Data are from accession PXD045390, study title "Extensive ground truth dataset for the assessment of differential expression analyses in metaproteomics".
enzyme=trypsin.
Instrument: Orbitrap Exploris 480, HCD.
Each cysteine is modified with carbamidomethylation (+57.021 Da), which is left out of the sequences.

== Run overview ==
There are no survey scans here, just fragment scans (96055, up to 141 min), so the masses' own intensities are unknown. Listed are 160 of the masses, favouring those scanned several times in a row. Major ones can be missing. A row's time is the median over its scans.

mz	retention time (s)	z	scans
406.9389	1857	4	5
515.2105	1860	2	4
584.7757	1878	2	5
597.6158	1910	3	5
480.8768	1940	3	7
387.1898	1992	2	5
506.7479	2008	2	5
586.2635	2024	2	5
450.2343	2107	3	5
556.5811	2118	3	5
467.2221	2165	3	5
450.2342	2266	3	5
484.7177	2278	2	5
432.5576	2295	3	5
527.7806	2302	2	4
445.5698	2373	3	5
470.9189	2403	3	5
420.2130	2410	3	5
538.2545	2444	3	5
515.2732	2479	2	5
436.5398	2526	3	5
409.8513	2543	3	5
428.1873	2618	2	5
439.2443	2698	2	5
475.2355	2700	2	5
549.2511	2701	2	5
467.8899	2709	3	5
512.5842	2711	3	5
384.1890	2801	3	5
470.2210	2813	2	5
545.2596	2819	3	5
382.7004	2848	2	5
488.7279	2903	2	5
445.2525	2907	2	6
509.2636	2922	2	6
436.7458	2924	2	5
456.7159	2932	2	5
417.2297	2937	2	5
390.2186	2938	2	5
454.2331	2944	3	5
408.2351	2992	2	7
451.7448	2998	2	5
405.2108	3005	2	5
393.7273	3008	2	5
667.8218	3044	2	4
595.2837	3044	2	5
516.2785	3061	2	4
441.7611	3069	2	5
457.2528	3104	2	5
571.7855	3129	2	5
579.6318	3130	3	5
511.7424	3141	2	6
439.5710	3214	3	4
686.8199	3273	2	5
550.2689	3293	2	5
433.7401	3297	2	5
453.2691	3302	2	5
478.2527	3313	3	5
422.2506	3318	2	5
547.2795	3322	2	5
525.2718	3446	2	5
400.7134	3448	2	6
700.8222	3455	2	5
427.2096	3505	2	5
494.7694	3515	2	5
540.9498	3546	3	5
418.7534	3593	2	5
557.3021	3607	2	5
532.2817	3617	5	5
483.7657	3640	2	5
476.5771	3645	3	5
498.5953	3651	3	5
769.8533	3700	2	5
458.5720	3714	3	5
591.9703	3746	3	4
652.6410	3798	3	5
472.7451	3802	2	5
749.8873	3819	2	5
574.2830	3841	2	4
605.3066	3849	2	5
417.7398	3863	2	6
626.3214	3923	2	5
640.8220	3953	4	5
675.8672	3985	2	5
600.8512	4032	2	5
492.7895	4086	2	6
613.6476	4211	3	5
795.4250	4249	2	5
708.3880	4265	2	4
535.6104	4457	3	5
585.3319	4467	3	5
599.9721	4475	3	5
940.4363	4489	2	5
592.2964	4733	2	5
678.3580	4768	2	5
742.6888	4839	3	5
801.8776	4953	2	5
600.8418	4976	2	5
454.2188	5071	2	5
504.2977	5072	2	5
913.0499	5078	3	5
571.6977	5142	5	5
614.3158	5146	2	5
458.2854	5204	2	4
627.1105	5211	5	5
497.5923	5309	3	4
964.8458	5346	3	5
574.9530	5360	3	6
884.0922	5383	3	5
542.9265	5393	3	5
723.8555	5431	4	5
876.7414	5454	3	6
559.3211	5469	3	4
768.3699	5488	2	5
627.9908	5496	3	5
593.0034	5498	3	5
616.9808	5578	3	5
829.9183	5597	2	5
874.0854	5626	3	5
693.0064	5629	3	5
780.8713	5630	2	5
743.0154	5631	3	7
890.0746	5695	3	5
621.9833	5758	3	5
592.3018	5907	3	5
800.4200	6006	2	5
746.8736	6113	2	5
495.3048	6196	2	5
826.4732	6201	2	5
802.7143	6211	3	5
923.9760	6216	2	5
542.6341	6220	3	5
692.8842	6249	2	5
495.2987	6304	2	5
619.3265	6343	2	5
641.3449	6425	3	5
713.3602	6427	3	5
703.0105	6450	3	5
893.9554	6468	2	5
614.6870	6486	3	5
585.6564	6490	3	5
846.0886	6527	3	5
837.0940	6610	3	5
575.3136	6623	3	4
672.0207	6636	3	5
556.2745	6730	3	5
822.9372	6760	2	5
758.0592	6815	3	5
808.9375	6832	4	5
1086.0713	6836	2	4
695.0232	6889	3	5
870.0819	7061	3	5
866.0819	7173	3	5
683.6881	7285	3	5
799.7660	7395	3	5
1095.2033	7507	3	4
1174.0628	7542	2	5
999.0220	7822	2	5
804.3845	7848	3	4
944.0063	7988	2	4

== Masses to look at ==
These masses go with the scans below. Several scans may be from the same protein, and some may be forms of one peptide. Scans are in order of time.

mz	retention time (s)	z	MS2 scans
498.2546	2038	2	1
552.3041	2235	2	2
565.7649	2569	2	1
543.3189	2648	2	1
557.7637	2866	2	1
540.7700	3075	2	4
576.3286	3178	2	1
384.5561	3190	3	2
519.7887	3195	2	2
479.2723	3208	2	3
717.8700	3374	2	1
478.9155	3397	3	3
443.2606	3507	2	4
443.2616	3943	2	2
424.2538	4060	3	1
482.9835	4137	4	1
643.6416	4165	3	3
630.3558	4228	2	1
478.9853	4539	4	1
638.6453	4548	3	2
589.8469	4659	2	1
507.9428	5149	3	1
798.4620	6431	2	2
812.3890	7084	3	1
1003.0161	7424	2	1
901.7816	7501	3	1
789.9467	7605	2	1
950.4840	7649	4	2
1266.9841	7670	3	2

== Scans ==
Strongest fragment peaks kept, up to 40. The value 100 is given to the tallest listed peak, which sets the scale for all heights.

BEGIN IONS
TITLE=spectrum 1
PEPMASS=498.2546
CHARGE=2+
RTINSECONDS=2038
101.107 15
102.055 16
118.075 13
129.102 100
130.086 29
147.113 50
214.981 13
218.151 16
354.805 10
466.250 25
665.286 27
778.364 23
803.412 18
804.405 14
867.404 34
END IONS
Ranked matches:
1. KSM[+15.9949]GMNLAK, probability 0.55
2. KSMGM[+15.9949]NLAK, probability 0.35
From: Amidophosphoribosyltransferase (purF, Q1MJ19, Rhizobium johnstonii)
Peak identities for the first candidate: 129.102: y(1)-H2O+, 147.113: y(1)+, 867.404: y(8)+, 130.086: y(1)-NH3+, 665.286: b(6)+, 778.364: b(7)+, 803.412: y(8)-CH4SO+, 218.151: y(2)+, 101.107: a(1)+

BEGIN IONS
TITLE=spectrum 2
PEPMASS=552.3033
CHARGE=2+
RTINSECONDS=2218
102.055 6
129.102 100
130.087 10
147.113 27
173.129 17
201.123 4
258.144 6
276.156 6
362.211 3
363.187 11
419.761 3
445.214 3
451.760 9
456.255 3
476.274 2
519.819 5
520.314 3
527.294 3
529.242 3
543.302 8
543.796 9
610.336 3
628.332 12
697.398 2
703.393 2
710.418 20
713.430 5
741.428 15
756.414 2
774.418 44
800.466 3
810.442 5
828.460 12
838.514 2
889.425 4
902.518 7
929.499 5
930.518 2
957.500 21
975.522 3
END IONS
Ranked matches:
1. RAVEATLSEK, probability 0.99
From: ATP synthase subunit b 2 (atpF2, Q1MKT0, Rhizobium johnstonii)
Peak identities: 129.102: y(1)-H2O+, 147.113: y(1)+, 957.500: b(9)+, 741.428: b(7)+, 828.460: b(8)+, 628.332: b(6)+, 363.187: y(3)+, 130.087: y(1)-NH3+, 543.796: precursor-NH3++, 543.302: precursor-H2O++, 102.055: imm E, 276.156: y(2)+, 258.144: y(2)-H2O+, 929.499: y(9)-H2O+, 810.442: b(8)-H2O+, 713.430: a(7)+, 527.294: b(5)+, 800.466: a(8)+, 610.336: b(6)-H2O+, 362.211: b(7)-H2O++, 456.255: b(4)+, 476.274: y(4)+

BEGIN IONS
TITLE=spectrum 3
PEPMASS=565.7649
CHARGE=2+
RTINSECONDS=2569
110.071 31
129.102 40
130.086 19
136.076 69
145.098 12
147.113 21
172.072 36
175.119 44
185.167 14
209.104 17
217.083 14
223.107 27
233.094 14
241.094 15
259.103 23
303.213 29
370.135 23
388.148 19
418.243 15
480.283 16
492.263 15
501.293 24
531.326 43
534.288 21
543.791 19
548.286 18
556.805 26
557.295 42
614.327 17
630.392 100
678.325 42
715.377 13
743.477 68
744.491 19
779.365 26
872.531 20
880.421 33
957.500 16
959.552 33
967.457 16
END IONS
Ranked matches:
1. YSTTGEVAM[+15.9949]R, probability 0.90
From: Amidophosphoribosyltransferase (purF, Q1MJ19, Rhizobium johnstonii)
Peak identities: 136.076: imm Y, 175.119: y(1)+, 678.325: y(6)+, 880.421: y(8)+, 223.107: a(2)+, 779.365: y(7)+, 614.327: y(6)-CH4SO+, 967.457: y(9)+, 492.263: y(4)+, 233.094: b(2)-H2O+, 715.377: y(7)-CH4SO+

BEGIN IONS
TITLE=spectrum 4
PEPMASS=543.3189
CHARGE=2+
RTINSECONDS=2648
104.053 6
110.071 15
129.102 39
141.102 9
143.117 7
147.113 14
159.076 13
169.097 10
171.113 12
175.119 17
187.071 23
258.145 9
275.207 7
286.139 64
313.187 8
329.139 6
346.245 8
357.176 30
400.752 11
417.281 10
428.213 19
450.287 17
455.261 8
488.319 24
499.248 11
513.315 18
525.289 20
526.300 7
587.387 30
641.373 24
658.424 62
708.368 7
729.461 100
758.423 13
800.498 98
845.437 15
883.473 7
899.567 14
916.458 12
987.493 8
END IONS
Ranked matches:
1. ADVAAAVAAAKK, probability 0.99
From: ATP synthase subunit b 2 (atpF2, Q1MKT0, Rhizobium johnstonii)
Peak identities: 729.461: y(8)+, 800.498: y(9)+, 286.139: b(3)+, 658.424: y(7)+, 129.102: y(1)-H2O+, 587.387: y(6)+, 357.176: b(4)+, 488.319: y(5)+, 187.071: b(2)+, 428.213: b(5)+, 450.287: y(10)++, 899.567: y(10)+, 147.113: y(1)+, 159.076: a(2)+, 171.113: VA internal, 400.752: y(9)++, 499.248: b(6)+, 417.281: y(4)+, 258.145: a(3)+, 313.187: VAAA internal, 346.245: y(3)+, 275.207: y(2)+, 143.117: VA-CO internal

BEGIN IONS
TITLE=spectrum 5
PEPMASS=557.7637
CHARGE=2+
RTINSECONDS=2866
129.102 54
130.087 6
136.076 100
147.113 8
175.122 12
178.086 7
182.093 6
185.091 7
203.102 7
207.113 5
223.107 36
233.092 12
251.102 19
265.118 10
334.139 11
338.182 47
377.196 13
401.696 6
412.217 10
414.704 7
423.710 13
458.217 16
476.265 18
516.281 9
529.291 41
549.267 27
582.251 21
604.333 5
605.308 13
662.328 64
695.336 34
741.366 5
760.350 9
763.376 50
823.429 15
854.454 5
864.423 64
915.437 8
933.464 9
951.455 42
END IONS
Against scan 3, this peptide measures about 16.00 Da lighter. Shared peaks include that scan's y(1)+. Shifted by that mass: that scan's y(4)+ to 476.265, y(6)+ to 662.328, y(7)+ to 763.376, y(8)+ to 864.423, y(9)+ to 951.455.
Ranked matches:
1. YSTTGEVAMR, probability 0.99
From: Amidophosphoribosyltransferase (purF, Q1MJ19, Rhizobium johnstonii)
Peak identities: 136.076: imm Y, 662.328: y(6)+, 864.423: y(8)+, 763.376: y(7)+, 951.455: y(9)+, 223.107: a(2)+, 251.102: b(2)+, 476.265: y(4)+, 423.710: y(8)-H2O++, 377.196: y(3)+, 605.308: y(5)+, 175.122: y(1)+, 233.092: b(2)-H2O+, 334.139: b(3)-H2O+, 185.091: TT-H2O internal, 203.102: TT internal

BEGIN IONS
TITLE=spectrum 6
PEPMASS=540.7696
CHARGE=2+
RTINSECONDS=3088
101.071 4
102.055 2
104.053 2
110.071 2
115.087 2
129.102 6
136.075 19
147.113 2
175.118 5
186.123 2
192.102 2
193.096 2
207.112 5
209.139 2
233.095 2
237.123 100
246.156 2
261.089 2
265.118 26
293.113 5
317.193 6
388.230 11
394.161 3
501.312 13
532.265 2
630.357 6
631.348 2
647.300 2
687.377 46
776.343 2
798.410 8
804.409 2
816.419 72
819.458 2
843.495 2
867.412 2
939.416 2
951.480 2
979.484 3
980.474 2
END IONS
Ranked matches:
1. TYEGELAAAR, probability 0.99
From: ATP synthase subunit b 2 (atpF2, Q1MKT0, Rhizobium johnstonii)
Peak identities: 237.123: a(2)+, 816.419: y(8)+, 687.377: y(7)+, 265.118: b(2)+, 136.075: imm Y, 501.312: y(5)+, 388.230: y(4)+, 798.410: y(8)-H2O+, 630.357: y(6)+, 317.193: y(3)+, 293.113: YE internal, 175.118: y(1)+, 979.484: y(9)+, 394.161: b(3)+, 246.156: y(2)+, 102.055: imm E

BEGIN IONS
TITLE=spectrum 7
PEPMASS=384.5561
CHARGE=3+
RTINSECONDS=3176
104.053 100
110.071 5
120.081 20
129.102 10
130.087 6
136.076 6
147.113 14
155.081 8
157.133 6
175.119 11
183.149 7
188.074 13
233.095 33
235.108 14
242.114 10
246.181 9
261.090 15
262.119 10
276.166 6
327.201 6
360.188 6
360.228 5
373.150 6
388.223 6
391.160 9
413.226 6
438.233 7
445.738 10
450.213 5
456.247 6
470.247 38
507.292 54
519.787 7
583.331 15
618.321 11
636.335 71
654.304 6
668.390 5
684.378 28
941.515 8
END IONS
Ranked matches:
1. LPGSITIGHTR, probability 0.99
From: Amidophosphoribosyltransferase (purF, Q1MJ19, Rhizobium johnstonii)
Peak identities: 470.247: y(4)+, 684.378: y(6)+, 583.331: y(5)+, 175.119: y(1)+, 242.114: PGS internal, 941.515: y(9)+, 519.787: y(10)++, 183.149: a(2)+, 413.226: y(3)+, 456.247: PGSIT internal, 276.166: y(2)+, 110.071: imm H

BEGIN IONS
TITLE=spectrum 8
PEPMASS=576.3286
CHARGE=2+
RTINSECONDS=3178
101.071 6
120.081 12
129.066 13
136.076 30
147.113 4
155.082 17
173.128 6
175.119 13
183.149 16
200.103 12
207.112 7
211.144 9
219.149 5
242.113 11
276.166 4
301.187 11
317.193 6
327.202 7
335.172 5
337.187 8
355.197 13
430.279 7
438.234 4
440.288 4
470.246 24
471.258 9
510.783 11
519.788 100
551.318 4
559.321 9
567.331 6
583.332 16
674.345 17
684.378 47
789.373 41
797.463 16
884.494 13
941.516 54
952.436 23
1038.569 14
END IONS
Same neutral mass as scan 7, at another charge and at about the same time. Recurring here: scan 7's y(1)+, y(2)+, y(4)+, y(5)+, y(6)+, y(9)+ and y(10)++.
Ranked matches:
1. LPGSITIGHTR, probability 0.99
From: Amidophosphoribosyltransferase (purF, Q1MJ19, Rhizobium johnstonii)
Peak identities: 519.788: y(10)++, 941.516: y(9)+, 684.378: y(6)+, 470.246: y(4)+, 155.082: PG internal, 583.332: y(5)+, 797.463: y(7)+, 183.149: a(2)+, 1038.569: y(10)+, 884.494: y(8)+, 175.119: y(1)+, 355.197: b(4)+, 242.113: PGS internal, 510.783: y(10)-H2O++, 211.144: b(2)+, 471.258: y(9)++, 337.187: b(4)-H2O+, 327.202: a(4)+, 276.166: y(2)+, 551.318: b(6)-H2O+
Likely co-fragmented peptide: AGAYDDELAAR (2+, m/z 576.27): 129.066: b(2)+, 200.103: b(3)+, 317.193: y(3)+, 430.279: y(4)+, 559.321: y(5)+, 674.345: y(6)+, 789.373: y(7)+, 952.436: y(8)+

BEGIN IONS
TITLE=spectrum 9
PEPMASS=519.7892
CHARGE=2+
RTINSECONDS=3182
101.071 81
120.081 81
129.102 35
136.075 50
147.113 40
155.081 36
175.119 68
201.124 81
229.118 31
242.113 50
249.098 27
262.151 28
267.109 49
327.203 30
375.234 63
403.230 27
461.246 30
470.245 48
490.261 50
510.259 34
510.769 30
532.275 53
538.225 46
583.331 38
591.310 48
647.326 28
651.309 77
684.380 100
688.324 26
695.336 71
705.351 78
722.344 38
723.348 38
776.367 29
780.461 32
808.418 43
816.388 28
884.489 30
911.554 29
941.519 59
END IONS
Compared with scan 8, the neutral mass is about 113.08 Da lighter. The peaks in common include that scan's y(1)+, y(4)+, y(5)+, y(6)+, y(8)+ and y(9)+. Shifted by that mass: that scan's b(4)+ to 242.113 (b(3)+ here).
Ranked matches:
1. PGSITIGHTR, probability 0.99
From: Amidophosphoribosyltransferase (purF, Q1MJ19, Rhizobium johnstonii)
Peak identities: 684.380: y(6)+, 175.119: y(1)+, 941.519: y(9)+, 242.113: b(3)+, 470.245: y(4)+, 583.331: y(5)+, 155.081: b(2)+, 884.489: y(8)+

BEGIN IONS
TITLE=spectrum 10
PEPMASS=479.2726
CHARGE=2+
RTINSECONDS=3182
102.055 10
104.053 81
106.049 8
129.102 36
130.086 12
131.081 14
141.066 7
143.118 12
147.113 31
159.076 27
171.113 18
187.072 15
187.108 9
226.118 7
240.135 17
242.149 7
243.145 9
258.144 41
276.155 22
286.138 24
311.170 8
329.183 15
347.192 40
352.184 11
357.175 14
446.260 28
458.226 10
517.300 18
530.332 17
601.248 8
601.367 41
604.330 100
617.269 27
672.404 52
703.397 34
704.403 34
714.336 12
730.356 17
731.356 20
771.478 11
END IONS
Against scan 4, the neutral mass is about 128.09 Da lighter. The peaks in common include that scan's b(2)+, b(3)+, b(4)+ and y(1)+. Shifted by that mass: scan 4's y(7)+ to 530.332 (y(6)+ here), y(8)+ to 601.367 (y(7)+ here), y(9)+ to 672.404 (y(8)+ here), y(10)+ to 771.478 (y(9)+ here).
Ranked matches:
1. ADVAAAVAAAK, probability 0.99
From: ATP synthase subunit b 2 (atpF2, Q1MKT0, Rhizobium johnstonii)
Peak identities: 672.404: y(8)+, 258.144: a(3)+, 601.367: y(7)+, 129.102: y(1)-H2O+, 147.113: y(1)+, 159.076: a(2)+, 286.138: b(3)+, 530.332: y(6)+, 329.183: a(4)+, 187.072: b(2)+, 357.175: b(4)+, 130.086: y(1)-NH3+, 771.478: y(9)+, 242.149: VAA internal
Likely co-fragmented peptide: MNKNELVSAVAEK (3+, m/z 478.25): 276.155: y(2)+, 347.192: y(3)+, 446.260: y(4)+, 517.300: y(5)+, 604.330: y(6)+, 617.269: b(5)+, 703.397: y(7)+, 730.356: b(6)+

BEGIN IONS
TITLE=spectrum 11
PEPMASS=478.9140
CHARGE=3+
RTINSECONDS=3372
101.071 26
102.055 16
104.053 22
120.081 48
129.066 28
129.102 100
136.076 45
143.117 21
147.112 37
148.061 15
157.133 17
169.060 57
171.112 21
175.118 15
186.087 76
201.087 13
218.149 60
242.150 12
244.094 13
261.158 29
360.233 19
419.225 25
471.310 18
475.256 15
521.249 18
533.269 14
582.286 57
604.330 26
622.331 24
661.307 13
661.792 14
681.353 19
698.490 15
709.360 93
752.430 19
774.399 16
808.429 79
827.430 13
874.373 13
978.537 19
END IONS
Ranked matches:
1. GQEAAGIVSFDGKR, probability 0.99
From: Amidophosphoribosyltransferase (purF, Q1MJ19, Rhizobium johnstonii)
Peak identities: 709.360: y(6)+, 808.429: y(7)+, 186.087: b(2)+, 169.060: b(2)-NH3+, 120.081: imm F, 101.071: imm Q, 622.331: y(5)+, 978.537: y(9)+, 360.233: y(3)+, 102.055: imm E, 475.256: y(4)+, 175.118: y(1)+, 242.150: AGI internal

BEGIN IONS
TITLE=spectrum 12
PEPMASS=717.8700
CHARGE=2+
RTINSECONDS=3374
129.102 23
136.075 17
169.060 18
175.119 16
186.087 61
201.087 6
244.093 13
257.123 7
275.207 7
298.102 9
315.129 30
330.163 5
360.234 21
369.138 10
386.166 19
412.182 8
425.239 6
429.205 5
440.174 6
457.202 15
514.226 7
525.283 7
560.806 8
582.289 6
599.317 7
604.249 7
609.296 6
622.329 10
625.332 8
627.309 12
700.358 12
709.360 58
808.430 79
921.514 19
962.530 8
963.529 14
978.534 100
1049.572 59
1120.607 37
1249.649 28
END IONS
The same neutral mass as scan 11, in a different charge state and at about the same time. Shared peaks include that scan's b(2)+, y(1)+, y(3)+, y(5)+, y(6)+, y(7)+ and y(9)+.
Ranked matches:
1. GQEAAGIVSFDGKR, probability 0.99
From: Amidophosphoribosyltransferase (purF, Q1MJ19, Rhizobium johnstonii)
Peak identities: 978.534: y(9)+, 808.430: y(7)+, 186.087: b(2)+, 1049.572: y(10)+, 709.360: y(6)+, 1120.607: y(11)+, 315.129: b(3)+, 1249.649: y(12)+, 360.234: y(3)+, 386.166: b(4)+, 921.514: y(8)+, 169.060: b(2)-NH3+, 175.119: y(1)+, 457.202: b(5)+, 627.309: b(7)+, 369.138: b(4)-NH3+, 622.329: y(5)+, 298.102: b(3)-NH3+, 625.332: y(12)++, 560.806: y(11)++, 514.226: b(6)+, 599.317: a(7)+, 440.174: b(5)-NH3+, 609.296: b(7)-H2O+, 201.087: EA internal, 429.205: a(5)+

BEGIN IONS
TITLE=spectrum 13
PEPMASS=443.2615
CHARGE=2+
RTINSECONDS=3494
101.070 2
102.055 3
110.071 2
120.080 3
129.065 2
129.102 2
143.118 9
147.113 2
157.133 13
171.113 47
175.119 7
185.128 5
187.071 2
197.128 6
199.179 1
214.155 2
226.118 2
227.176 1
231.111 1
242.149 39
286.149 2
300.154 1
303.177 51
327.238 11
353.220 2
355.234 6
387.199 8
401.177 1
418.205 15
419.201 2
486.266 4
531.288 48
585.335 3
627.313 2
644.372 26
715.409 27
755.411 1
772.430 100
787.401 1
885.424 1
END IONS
Ranked matches:
1. IGAILDQR, probability 0.99
From: ATP synthase subunit b 2 (atpF2, Q1MKT0, Rhizobium johnstonii)
Peak identities: 772.430: y(7)+, 303.177: y(2)+, 531.288: y(4)+, 171.113: b(2)+, 242.149: b(3)+, 715.409: y(6)+, 644.372: y(5)+, 418.205: y(3)+, 157.133: AI-CO internal, 327.238: a(4)+, 143.118: a(2)+, 175.119: y(1)+, 355.234: b(4)+, 185.128: AI internal, 129.065: GA internal, 214.155: a(3)+, 286.149: y(2)-NH3+, 101.070: imm Q, 227.176: IL internal, 199.179: IL-CO internal, 755.411: y(7)-NH3+, 401.177: y(3)-NH3+

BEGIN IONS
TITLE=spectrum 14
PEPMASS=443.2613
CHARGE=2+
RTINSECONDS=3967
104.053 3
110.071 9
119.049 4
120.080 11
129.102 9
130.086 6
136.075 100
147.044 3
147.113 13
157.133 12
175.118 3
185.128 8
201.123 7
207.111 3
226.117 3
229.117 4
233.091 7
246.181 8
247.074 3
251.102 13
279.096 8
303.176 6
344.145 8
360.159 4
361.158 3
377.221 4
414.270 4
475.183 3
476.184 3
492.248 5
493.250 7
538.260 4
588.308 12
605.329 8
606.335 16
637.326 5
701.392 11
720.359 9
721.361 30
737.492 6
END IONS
Ranked matches:
1. ALLGIDQR, probability 0.55
2. other, probability 0.45
From: Helix-turn-helix domain-containing protein (ELI03_29175, A0A4Q8XSX6, Rhizobium leguminosarum), if the peptide is right
Peak identities: 588.308: y(5)+, 157.133: a(2)+, 701.392: y(6)+, 185.128: b(2)+, 303.176: y(2)+, 175.118: y(1)+
Likely co-fragmented peptide: YDIDMVK (2+, m/z 442.21): 147.113: y(1)+, 246.181: y(2)+, 279.096: b(2)+, 377.221: y(3)+, 492.248: y(4)+, 605.329: y(5)+, 720.359: y(6)+

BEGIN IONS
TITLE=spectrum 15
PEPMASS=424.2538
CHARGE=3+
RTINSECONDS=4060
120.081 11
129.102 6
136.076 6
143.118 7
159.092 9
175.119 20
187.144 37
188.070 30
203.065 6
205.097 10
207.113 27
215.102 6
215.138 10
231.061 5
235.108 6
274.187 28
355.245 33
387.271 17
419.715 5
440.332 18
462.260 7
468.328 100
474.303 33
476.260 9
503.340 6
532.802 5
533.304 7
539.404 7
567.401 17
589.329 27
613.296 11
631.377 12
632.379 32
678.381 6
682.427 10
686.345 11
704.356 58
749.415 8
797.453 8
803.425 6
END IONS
Ranked matches:
1. RVVLVDDSIVR, probability 0.99
From: Amidophosphoribosyltransferase (purF, Q1MJ19, Rhizobium johnstonii)
Peak identities: 468.328: b(4)+, 704.356: y(6)+, 474.303: y(4)+, 355.245: b(3)+, 274.187: y(2)+, 589.329: y(5)+, 175.119: y(1)+, 440.332: a(4)+, 387.271: y(3)+, 567.401: b(5)+, 686.345: y(6)-H2O+, 120.081: b(2)-NH3++, 682.427: b(6)+, 797.453: b(7)+, 539.404: a(5)+, 215.102: VD internal, 803.425: y(7)+, 203.065: DS internal, 231.061: DD internal

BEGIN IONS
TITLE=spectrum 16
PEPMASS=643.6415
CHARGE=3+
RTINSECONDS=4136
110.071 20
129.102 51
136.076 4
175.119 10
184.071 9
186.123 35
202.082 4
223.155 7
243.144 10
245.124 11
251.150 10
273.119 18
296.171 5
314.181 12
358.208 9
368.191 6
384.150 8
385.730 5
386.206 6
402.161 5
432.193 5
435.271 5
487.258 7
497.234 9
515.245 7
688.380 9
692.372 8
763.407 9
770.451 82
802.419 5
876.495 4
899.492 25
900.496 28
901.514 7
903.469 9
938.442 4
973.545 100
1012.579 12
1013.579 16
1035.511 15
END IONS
Ranked matches:
1. HM[+15.9949]GLVGDHYTNPMTLAR, probability 0.90
From: Amidophosphoribosyltransferase (purF, Q1MJ19, Rhizobium johnstonii)
Peak identities: 110.071: imm H, 175.119: y(1)+, 688.380: y(6)+, 903.469: y(8)+, 432.193: b(8)++, 802.419: y(7)+, 296.171: y(5)++, 136.076: imm Y
Likely co-fragmented peptide: GSGALEPTANVLR (2+, m/z 642.85): 202.082: b(3)+, 273.119: b(4)+, 515.245: b(6)+, 770.451: y(7)+, 899.492: y(8)+, 1012.579: y(9)+

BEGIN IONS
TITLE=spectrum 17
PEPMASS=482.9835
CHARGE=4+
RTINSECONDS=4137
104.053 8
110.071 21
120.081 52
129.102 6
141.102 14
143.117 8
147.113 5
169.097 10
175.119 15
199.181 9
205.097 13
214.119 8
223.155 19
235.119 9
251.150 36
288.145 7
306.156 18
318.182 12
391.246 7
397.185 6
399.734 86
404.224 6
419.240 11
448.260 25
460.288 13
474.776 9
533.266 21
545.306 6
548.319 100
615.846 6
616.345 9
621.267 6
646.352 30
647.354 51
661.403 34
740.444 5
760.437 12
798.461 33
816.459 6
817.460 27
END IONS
Ranked matches:
1. HM[+15.9949]GLVGDHYTNPMTLAR, probability 0.55
2. HMGLVGDHYTNPM[+15.9949]TLAR, probability 0.30
From: Amidophosphoribosyltransferase (purF, Q1MJ19, Rhizobium johnstonii)
Peak identities for the first candidate: 110.071: imm H, 306.156: b(6)++, 175.119: y(1)+, 460.288: y(4)+, 104.053: imm M, 621.267: b(11)++
Likely co-fragmented peptide: FGILEQTR (2+, m/z 482.27): 205.097: b(2)+, 318.182: b(3)+, 404.224: y(3)+, 533.266: y(4)+, 646.352: y(5)+, 816.459: y(7)+

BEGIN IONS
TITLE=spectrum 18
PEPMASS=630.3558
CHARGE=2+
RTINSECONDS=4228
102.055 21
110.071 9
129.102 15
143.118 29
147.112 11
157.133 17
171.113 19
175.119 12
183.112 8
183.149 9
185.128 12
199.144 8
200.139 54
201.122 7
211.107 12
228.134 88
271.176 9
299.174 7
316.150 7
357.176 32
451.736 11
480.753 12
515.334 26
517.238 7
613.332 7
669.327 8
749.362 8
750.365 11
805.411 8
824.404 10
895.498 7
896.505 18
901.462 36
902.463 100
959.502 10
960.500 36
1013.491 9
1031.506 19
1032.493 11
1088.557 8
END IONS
Ranked matches: unassigned

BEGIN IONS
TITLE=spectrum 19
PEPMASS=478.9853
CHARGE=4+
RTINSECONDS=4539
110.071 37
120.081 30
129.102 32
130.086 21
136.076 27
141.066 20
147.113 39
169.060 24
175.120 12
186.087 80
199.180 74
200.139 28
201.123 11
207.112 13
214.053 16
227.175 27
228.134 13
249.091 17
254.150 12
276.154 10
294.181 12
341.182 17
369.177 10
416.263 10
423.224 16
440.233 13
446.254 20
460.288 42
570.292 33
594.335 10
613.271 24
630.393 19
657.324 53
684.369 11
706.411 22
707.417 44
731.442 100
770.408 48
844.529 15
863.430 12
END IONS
Ranked matches:
1. HMGLVGDHYTNPMTLAR, probability 0.60
2. EDENILFIDASKDFEK, probability 0.15
3. other, probability 0.25
From: Amidophosphoribosyltransferase (purF, Q1MJ19, Rhizobium johnstonii), if the peptide is right
Peak identities for the first candidate: 460.288: y(4)+, 110.071: imm H, 136.076: imm Y, 613.271: b(11)++, 175.120: y(1)+
Likely co-fragmented peptide: ILTTLQIR (2+, m/z 479.31): 227.175: b(2)+, 416.263: y(3)+, 630.393: y(5)+, 731.442: y(6)+, 844.529: y(7)+

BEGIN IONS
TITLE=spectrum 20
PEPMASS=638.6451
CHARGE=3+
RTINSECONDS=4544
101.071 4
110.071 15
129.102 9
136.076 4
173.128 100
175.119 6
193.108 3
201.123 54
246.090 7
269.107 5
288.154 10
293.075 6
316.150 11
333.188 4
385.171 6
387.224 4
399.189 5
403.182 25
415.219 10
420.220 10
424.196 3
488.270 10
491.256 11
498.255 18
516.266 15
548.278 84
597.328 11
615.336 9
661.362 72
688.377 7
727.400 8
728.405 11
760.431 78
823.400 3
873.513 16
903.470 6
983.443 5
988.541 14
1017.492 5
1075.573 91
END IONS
Ranked matches:
1. HMGLVGDHYTNPMTLAR selected as M+1, probability 0.50
2. other, probability 0.50
From: Amidophosphoribosyltransferase (purF, Q1MJ19, Rhizobium johnstonii), if the peptide is right
Peak identities: 110.071: imm H, 688.377: y(6)+, 175.119: y(1)+, 903.470: y(8)+, 269.107: b(2)+, 136.076: imm Y, 424.196: b(8)++

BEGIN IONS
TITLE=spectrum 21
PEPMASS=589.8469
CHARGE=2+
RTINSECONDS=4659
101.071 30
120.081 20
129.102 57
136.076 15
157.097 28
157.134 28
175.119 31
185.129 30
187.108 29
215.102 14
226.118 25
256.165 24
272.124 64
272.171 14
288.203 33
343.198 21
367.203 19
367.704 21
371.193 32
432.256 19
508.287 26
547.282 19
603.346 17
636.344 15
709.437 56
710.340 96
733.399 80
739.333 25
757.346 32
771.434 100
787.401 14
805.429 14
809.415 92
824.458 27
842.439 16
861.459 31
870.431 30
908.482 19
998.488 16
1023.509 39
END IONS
Ranked matches:
1. ALAVDPQPVLR, probability 0.99
From: Deacetylase (RL2908, Q1MF76, Rhizobium johnstonii)
Peak identities: 709.437: y(6)+, 288.203: y(2)+, 175.119: y(1)+, 185.129: b(2)+, 101.071: imm Q, 157.134: a(2)+, 824.458: y(7)+, 256.165: b(3)+
Likely co-fragmented peptide: GVDVVYDSIGR (2+, m/z 590.31): 157.097: b(2)+, 272.124: b(3)+, 371.193: b(4)+, 432.256: y(4)+, 547.282: y(5)+, 809.415: y(7)+, 908.482: y(8)+, 1023.509: y(9)+

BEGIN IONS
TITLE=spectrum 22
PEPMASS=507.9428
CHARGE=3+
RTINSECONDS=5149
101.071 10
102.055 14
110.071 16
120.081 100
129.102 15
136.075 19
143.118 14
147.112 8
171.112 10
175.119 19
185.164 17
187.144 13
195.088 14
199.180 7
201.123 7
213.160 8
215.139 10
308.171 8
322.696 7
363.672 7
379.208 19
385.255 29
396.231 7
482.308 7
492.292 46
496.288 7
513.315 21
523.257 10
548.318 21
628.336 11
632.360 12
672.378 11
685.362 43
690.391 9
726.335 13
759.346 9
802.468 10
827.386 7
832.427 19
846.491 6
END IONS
Ranked matches:
1. GHLALPTFGDQPLR, probability 0.99
From: Deacetylase (RL2908, Q1MF76, Rhizobium johnstonii)
Peak identities: 120.081: imm F, 492.292: b(5)+, 685.362: y(6)+, 385.255: y(3)+, 513.315: y(4)+, 379.208: b(4)+, 175.119: y(1)+, 832.427: y(7)+, 110.071: imm H, 195.088: b(2)+, 628.336: y(5)+, 672.378: b(7)-H2O+, 101.071: imm Q, 690.391: b(7)+, 308.171: b(3)+, 496.288: y(4)-NH3+

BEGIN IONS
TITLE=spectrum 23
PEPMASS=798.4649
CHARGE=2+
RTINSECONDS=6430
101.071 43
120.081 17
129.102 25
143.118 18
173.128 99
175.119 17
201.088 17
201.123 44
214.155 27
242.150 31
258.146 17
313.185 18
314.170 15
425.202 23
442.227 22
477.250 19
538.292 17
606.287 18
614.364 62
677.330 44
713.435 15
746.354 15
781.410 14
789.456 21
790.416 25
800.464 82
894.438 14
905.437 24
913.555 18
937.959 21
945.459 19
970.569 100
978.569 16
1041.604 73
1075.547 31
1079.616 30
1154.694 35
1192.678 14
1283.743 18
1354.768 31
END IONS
Ranked matches:
1. QLAELAGISVPTIQR, probability 0.90
From: Helix-turn-helix domain-containing protein (ELI03_29175, A0A4Q8XSX6, Rhizobium leguminosarum)
Peak identities: 970.569: y(9)+, 800.464: y(7)+, 1041.604: y(10)+, 614.364: y(5)+, 101.071: a(1)+, 1154.694: y(11)+, 1354.768: y(13)+, 242.150: b(2)+, 1079.616: b(11)+, 214.155: a(2)+, 425.202: b(4)-NH3+, 442.227: b(4)+, 789.456: precursor-H2O++, 913.555: y(8)+, 1283.743: y(12)+, 313.185: b(3)+, 258.146: GIS internal, 538.292: b(5)-NH3+, 175.119: y(1)+, 201.088: AE internal, 713.435: y(6)+, 314.170: LAE internal
Likely co-fragmented peptide: ISTSEEVAQVGTISANGDKQVGLDIAEAMQK (4+, m/z 798.16): 201.123: b(2)+, 477.250: y(4)+, 677.330: y(6)+, 746.354: b(7)+, 790.416: y(7)+, 905.437: y(8)+, 945.459: b(9)+, 1075.547: y(10)+

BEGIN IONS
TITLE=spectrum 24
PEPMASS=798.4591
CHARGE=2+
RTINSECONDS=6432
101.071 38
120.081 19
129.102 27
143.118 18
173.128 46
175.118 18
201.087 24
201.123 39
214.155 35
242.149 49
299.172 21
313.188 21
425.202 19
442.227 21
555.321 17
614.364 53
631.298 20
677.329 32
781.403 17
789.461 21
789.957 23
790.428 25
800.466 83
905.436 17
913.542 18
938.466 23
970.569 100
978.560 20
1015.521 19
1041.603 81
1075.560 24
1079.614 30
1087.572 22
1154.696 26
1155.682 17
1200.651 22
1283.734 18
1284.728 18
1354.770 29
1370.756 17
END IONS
The same precursor as scan 23 and at about the same time. Recurring here: scan 23's y(5)+, y(7)+, y(8)+, y(9)+, y(10)+, y(11)+, y(12)+ and y(13)+.
Ranked matches:
1. QLAELAGISVPTIQR, probability 0.99
From: Helix-turn-helix domain-containing protein (ELI03_29175, A0A4Q8XSX6, Rhizobium leguminosarum)
Peak identities: 970.569: y(9)+, 800.466: y(7)+, 1041.603: y(10)+, 614.364: y(5)+, 242.149: b(2)+, 173.128: IS-CO internal, 201.123: IS internal, 101.071: a(1)+, 214.155: a(2)+, 1079.614: b(11)+, 1354.770: y(13)+, 1154.696: y(11)+, 201.087: AE internal, 789.957: precursor-NH3++, 789.461: precursor-H2O++, 313.188: b(3)+, 442.227: b(4)+, 425.202: b(4)-NH3+, 913.542: y(8)+, 1284.728: y(12)+ M+1, 175.118: y(1)+, 1283.734: y(12)+, 555.321: b(5)+
Likely co-fragmented peptide: QVAVLTEILPETER (2+, m/z 799.44): 299.172: b(3)+, 1087.572: y(9)+, 1200.651: y(10)+, 1370.756: y(12)+

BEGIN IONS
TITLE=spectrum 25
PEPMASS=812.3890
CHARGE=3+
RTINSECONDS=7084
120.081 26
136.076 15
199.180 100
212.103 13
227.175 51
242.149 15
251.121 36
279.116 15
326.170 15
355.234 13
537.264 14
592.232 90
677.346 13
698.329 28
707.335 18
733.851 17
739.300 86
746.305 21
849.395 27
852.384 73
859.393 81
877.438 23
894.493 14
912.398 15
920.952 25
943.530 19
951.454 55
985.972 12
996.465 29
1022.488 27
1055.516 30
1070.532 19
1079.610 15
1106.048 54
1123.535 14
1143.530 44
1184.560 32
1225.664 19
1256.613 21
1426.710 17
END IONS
Ranked matches:
1. DRPDFDLPVEQTAVLFPCCR, probability 0.99
From: Deacetylase (RL2908, Q1MF76, Rhizobium johnstonii)
Peak identities: 592.232: y(4)+, 739.300: y(5)+, 859.393: b(7)+, 852.384: y(6)+, 951.454: y(7)+, 1184.560: b(10)+, 1055.516: b(9)+, 698.329: b(12)-H2O++, 1022.488: y(8)+, 120.081: imm F, 746.305: b(6)+, 707.335: b(12)++, 733.851: b(13)-H2O++, 326.170: DLP internal, 1123.535: y(9)+
Likely co-fragmented peptide: LIAGLESPTEGLIFFGDEDASKK (3+, m/z 813.09): 227.175: b(2)+, 355.234: b(4)+, 677.346: y(6)+, 849.395: y(8)+, 996.465: y(9)+, 1143.530: y(10)+, 1256.613: y(11)+, 1426.710: y(13)+

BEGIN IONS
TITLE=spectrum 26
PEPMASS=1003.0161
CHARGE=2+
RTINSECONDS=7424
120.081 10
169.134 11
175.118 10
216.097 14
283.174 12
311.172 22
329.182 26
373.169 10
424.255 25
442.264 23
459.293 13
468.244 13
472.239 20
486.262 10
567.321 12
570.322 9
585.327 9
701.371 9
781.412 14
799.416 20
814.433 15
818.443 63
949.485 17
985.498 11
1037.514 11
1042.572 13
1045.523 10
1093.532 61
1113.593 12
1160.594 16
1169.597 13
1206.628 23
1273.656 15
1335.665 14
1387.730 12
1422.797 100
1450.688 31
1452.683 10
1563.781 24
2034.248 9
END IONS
Ranked matches:
1. GGTILLDEIGSMPFDLQAK, probability 0.99
From: C4-dicarboxylate transport transcriptional regulatory protein DctD (RL3892, Q1MCE9, Rhizobium johnstonii)
Peak identities: 818.443: y(7)+, 1093.532: y(10)+, 1450.688: y(13)+, 329.182: b(4)+, 424.255: b(5)-H2O+, 1563.781: y(14)+, 442.264: b(5)+, 1206.628: y(11)+, 311.172: b(4)-H2O+, 799.416: b(8)+, 949.485: y(8)+, 216.097: b(3)+, 781.412: b(8)-H2O+, 1335.665: y(12)+, 1169.597: b(12)-H2O+, 459.293: y(4)+, 120.081: imm F

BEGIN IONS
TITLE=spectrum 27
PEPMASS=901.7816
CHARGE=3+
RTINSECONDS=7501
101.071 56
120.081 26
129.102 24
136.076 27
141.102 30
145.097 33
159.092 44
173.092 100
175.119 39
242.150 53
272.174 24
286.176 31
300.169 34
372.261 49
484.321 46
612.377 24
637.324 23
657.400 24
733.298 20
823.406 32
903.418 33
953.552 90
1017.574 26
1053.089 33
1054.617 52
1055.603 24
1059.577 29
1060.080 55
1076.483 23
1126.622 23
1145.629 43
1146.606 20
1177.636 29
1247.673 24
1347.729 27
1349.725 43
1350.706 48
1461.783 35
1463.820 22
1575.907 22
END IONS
Ranked matches: no peptide assigned

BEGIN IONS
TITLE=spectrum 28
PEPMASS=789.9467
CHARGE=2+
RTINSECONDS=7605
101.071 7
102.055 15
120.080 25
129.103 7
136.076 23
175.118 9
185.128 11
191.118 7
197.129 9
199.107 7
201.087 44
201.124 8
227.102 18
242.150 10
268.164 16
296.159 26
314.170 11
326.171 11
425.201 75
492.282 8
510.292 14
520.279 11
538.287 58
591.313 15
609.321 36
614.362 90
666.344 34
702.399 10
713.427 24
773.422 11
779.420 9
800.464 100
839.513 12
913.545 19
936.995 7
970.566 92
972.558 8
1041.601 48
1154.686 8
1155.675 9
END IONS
Relative to scan 24, the neutral mass is about 17.02 Da lighter. Recurring here: scan 24's y(1)+, y(5)+, y(7)+, y(8)+, y(9)+, y(10)+ and y(11)+. Moved by the same mass: that scan's b(3)+ to 296.159, b(4)+ to 425.201, b(5)+ to 538.287.
Ranked matches:
1. [-17.0265]-QLAELAGISVPTIQR, probability 0.99
From: Helix-turn-helix domain-containing protein (ELI03_29175, A0A4Q8XSX6, Rhizobium leguminosarum)
Peak identities: 800.464: y(7)+, 970.566: y(9)+, 614.362: y(5)+, 425.201: b(4)+, 538.287: b(5)+, 1041.601: y(10)+, 201.087: AE internal, 609.321: b(6)+, 666.344: b(7)+, 296.159: b(3)+, 713.427: y(6)+, 913.545: y(8)+, 268.164: a(3)+, 591.313: b(6)-H2O+, 102.055: imm E, 510.292: a(5)+, 185.128: LA internal, 520.279: b(5)-H2O+, 314.170: LAE internal, 242.150: IQ internal, 779.420: b(8)+, 175.118: y(1)+, 197.129: a(2)+, 1154.686: y(11)+, 201.124: IS internal, 199.107: PT internal, 101.071: imm Q

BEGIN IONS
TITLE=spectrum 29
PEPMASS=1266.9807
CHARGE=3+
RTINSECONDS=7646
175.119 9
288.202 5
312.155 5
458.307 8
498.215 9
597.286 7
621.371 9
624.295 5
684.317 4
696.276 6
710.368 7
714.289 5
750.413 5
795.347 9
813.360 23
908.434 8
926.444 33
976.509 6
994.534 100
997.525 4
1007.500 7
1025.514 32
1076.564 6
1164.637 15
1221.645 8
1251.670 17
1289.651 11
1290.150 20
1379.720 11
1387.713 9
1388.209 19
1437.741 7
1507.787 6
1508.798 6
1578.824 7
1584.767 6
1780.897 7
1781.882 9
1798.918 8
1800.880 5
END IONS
Ranked matches:
1. ESPVDADVIVPVPDGGTPAALGYAQQSGIPFEYGIIR, probability 0.90
From: Amidophosphoribosyltransferase (purF, Q1MJ19, Rhizobium johnstonii)
Peak identities: 994.534: y(8)+, 926.444: b(9)+, 1025.514: b(10)+, 813.360: b(8)+, 1290.150: y(25)++ M+1, 1388.209: y(27)++ M+1, 1251.670: y(11)+, 1164.637: y(10)+, 1289.651: y(25)++, 1379.720: y(12)+, 795.347: b(8)-H2O+, 1387.713: y(27)++, 498.215: PVDAD internal, 1781.882: y(16)-NH3+, 175.119: y(1)+, 621.371: y(5)+, 458.307: y(4)+, 908.434: b(9)-H2O+, 1798.918: y(16)+, 1780.897: y(16)-H2O+, 1007.500: b(10)-H2O+, 597.286: PVDADV internal, 1578.824: y(14)+, 696.276: b(7)-H2O+, 1508.798: y(13)+ M+1, 1507.787: y(13)+, 714.289: b(7)+, 288.202: y(2)+, 750.413: y(6)+, 312.155: PVD internal

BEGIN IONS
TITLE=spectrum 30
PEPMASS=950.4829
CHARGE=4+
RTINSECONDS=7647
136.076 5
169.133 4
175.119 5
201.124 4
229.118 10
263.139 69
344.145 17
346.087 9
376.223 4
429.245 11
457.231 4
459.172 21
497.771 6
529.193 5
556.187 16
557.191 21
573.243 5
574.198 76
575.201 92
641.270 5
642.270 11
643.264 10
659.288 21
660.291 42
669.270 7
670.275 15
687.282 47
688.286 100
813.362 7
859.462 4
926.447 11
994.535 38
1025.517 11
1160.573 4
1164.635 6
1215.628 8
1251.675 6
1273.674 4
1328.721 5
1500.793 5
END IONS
The same neutral mass as scan 29, at another charge and at about the same time. Shared peaks include scan 29's b(8)+, b(9)+, b(10)+, y(1)+, y(8)+, y(10)+ and y(11)+.
Ranked matches:
1. ESPVDADVIVPVPDGGTPAALGYAQQSGIPFEYGIIR, probability 0.60
2. other, probability 0.40
From: Amidophosphoribosyltransferase (purF, Q1MJ19, Rhizobium johnstonii), if the peptide is right
Peak identities: 994.535: y(8)+, 926.447: b(9)+, 1025.517: b(10)+, 813.362: b(8)+, 497.771: y(8)++, 1164.635: y(10)+, 1251.675: y(11)+, 136.076: imm Y, 175.119: y(1)+
Likely co-fragmented peptide: STVLTAIEQVENALSAVR (2+, m/z 951.02): 859.462: y(8)+, 1215.628: y(11)+, 1328.721: y(12)+, 1500.793: y(14)+

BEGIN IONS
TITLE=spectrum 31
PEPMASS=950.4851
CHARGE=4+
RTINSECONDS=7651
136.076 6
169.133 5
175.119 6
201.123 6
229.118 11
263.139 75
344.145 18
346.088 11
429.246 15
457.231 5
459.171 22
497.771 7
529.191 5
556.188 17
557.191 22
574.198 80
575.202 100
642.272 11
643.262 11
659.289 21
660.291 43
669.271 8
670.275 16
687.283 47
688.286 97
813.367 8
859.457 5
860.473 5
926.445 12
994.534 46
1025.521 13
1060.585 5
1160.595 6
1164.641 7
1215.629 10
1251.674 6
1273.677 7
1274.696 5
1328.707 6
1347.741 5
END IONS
Same neutral mass as scan 29, at another charge and at about the same time. The peaks in common include scan 29's b(8)+, b(9)+, b(10)+, y(1)+, y(8)+, y(10)+ and y(11)+.
Ranked matches:
1. ESPVDADVIVPVPDGGTPAALGYAQQSGIPFEYGIIR, probability 0.60
2. other, probability 0.40
From: Amidophosphoribosyltransferase (purF, Q1MJ19, Rhizobium johnstonii), if the peptide is right
Peak identities: 994.534: y(8)+, 1025.521: b(10)+, 926.445: b(9)+, 813.367: b(8)+, 497.771: y(8)++, 1164.641: y(10)+, 175.119: y(1)+, 1251.674: y(11)+, 136.076: imm Y

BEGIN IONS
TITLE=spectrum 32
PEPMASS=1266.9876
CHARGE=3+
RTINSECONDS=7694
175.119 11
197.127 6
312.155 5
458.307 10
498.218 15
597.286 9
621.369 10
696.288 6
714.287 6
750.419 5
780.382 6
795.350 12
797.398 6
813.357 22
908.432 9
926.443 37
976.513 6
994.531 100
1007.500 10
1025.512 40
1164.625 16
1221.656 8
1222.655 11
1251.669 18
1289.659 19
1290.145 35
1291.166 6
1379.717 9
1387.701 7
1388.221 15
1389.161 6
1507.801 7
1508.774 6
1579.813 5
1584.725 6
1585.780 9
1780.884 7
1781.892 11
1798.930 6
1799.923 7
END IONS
The same precursor as scan 29. Recurring here: scan 29's y(8)+, y(10)+, y(11)+, y(12)+, y(13)+, y(16)+, y(25)++ and y(27)++.
Ranked matches:
1. ESPVDADVIVPVPDGGTPAALGYAQQSGIPFEYGIIR, probability 0.90
From: Amidophosphoribosyltransferase (purF, Q1MJ19, Rhizobium johnstonii)
Peak identities: 994.531: y(8)+, 1025.512: b(10)+, 926.443: b(9)+, 813.357: b(8)+, 1289.659: y(25)++, 1251.669: y(11)+, 1164.625: y(10)+, 498.218: PVDAD internal, 795.350: b(8)-H2O+, 1781.892: y(16)-NH3+, 1222.655: b(12)+ M+1, 175.119: y(1)+, 458.307: y(4)+, 621.369: y(5)+, 1007.500: b(10)-H2O+, 1379.717: y(12)+, 597.286: PVDADV internal, 908.432: b(9)-H2O+, 1221.656: b(12)+, 1507.801: y(13)+, 1799.923: y(16)+ M+1, 1780.884: y(16)-H2O+, 1387.701: y(27)++, 197.127: PV internal, 976.513: y(8)-H2O+, 714.287: b(7)+, 696.288: b(7)-H2O+, 1798.930: y(16)+, 750.419: y(6)+, 312.155: PVD internal

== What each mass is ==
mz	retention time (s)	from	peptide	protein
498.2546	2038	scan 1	KSM[+15.9949]GMNLAK (site uncertain)	purF
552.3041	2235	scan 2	RAVEATLSEK	atpF2
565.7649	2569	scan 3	YSTTGEVAM[+15.9949]R	purF
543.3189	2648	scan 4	ADVAAAVAAAKK	atpF2
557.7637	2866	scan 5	YSTTGEVAMR	purF
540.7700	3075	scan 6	TYEGELAAAR	atpF2
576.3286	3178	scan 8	LPGSITIGHTR	purF
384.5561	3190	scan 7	LPGSITIGHTR	purF
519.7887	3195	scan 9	PGSITIGHTR	purF
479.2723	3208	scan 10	ADVAAAVAAAK	atpF2
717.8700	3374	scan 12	GQEAAGIVSFDGKR	purF
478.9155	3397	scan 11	GQEAAGIVSFDGKR	purF
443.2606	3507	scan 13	IGAILDQR	atpF2
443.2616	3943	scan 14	ALLGIDQR (uncertain)	Helix-turn-helix domain-containing protein (A0A4Q8XSX6), if the peptide is right
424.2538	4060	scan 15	RVVLVDDSIVR	purF
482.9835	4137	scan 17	HM[+15.9949]GLVGDHYTNPMTLAR (site uncertain)	purF
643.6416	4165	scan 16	HM[+15.9949]GLVGDHYTNPMTLAR	purF
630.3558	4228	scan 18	unassigned	-
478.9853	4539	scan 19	HMGLVGDHYTNPMTLAR (uncertain)	purF, if the peptide is right
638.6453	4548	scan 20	HMGLVGDHYTNPMTLAR selected as M+1 (uncertain)	purF, if the peptide is right
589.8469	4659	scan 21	ALAVDPQPVLR	Deacetylase (Q1MF76)
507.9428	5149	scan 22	GHLALPTFGDQPLR	Deacetylase (Q1MF76)
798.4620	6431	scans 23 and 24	QLAELAGISVPTIQR	Helix-turn-helix domain-containing protein (A0A4Q8XSX6)
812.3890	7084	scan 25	DRPDFDLPVEQTAVLFPCCR	Deacetylase (Q1MF76)
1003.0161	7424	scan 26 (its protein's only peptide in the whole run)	GGTILLDEIGSMPFDLQAK	C4-dicarboxylate transport transcriptional regulatory protein DctD (Q1MCE9) (rests on one peptide)
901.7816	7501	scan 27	unassigned	-
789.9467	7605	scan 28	[-17.0265]-QLAELAGISVPTIQR	Helix-turn-helix domain-containing protein (A0A4Q8XSX6)
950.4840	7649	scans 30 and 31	ESPVDADVIVPVPDGGTPAALGYAQQSGIPFEYGIIR (uncertain)	purF, if the peptide is right
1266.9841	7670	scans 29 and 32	ESPVDADVIVPVPDGGTPAALGYAQQSGIPFEYGIIR	purF

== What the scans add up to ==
- Scans 1, 3, 5, 7, 8, 9, 11, 12, 15, 16, 17, 29 and 32: 8 peptides of Amidophosphoribosyltransferase (purF, Q1MJ19, Rhizobium johnstonii). These scans cover residues 48-61, 67-104, 286-331 and 366-376 of its 496 residues. Scans 19, 20, 30 and 31 may belong here too.
- Scans 2, 4, 6, 10 and 13: 5 peptides of ATP synthase subunit b 2 (atpF2, Q1MKT0, Rhizobium johnstonii). These scans cover residues 80-87, 111-120, 143-152 and 194-205 of its 207 residues.
- Scans 21, 22 and 25: 3 peptides of Deacetylase (RL2908, Q1MF76, Rhizobium johnstonii). These scans cover residues 45-55, 105-124 and 204-217 of its 319 residues.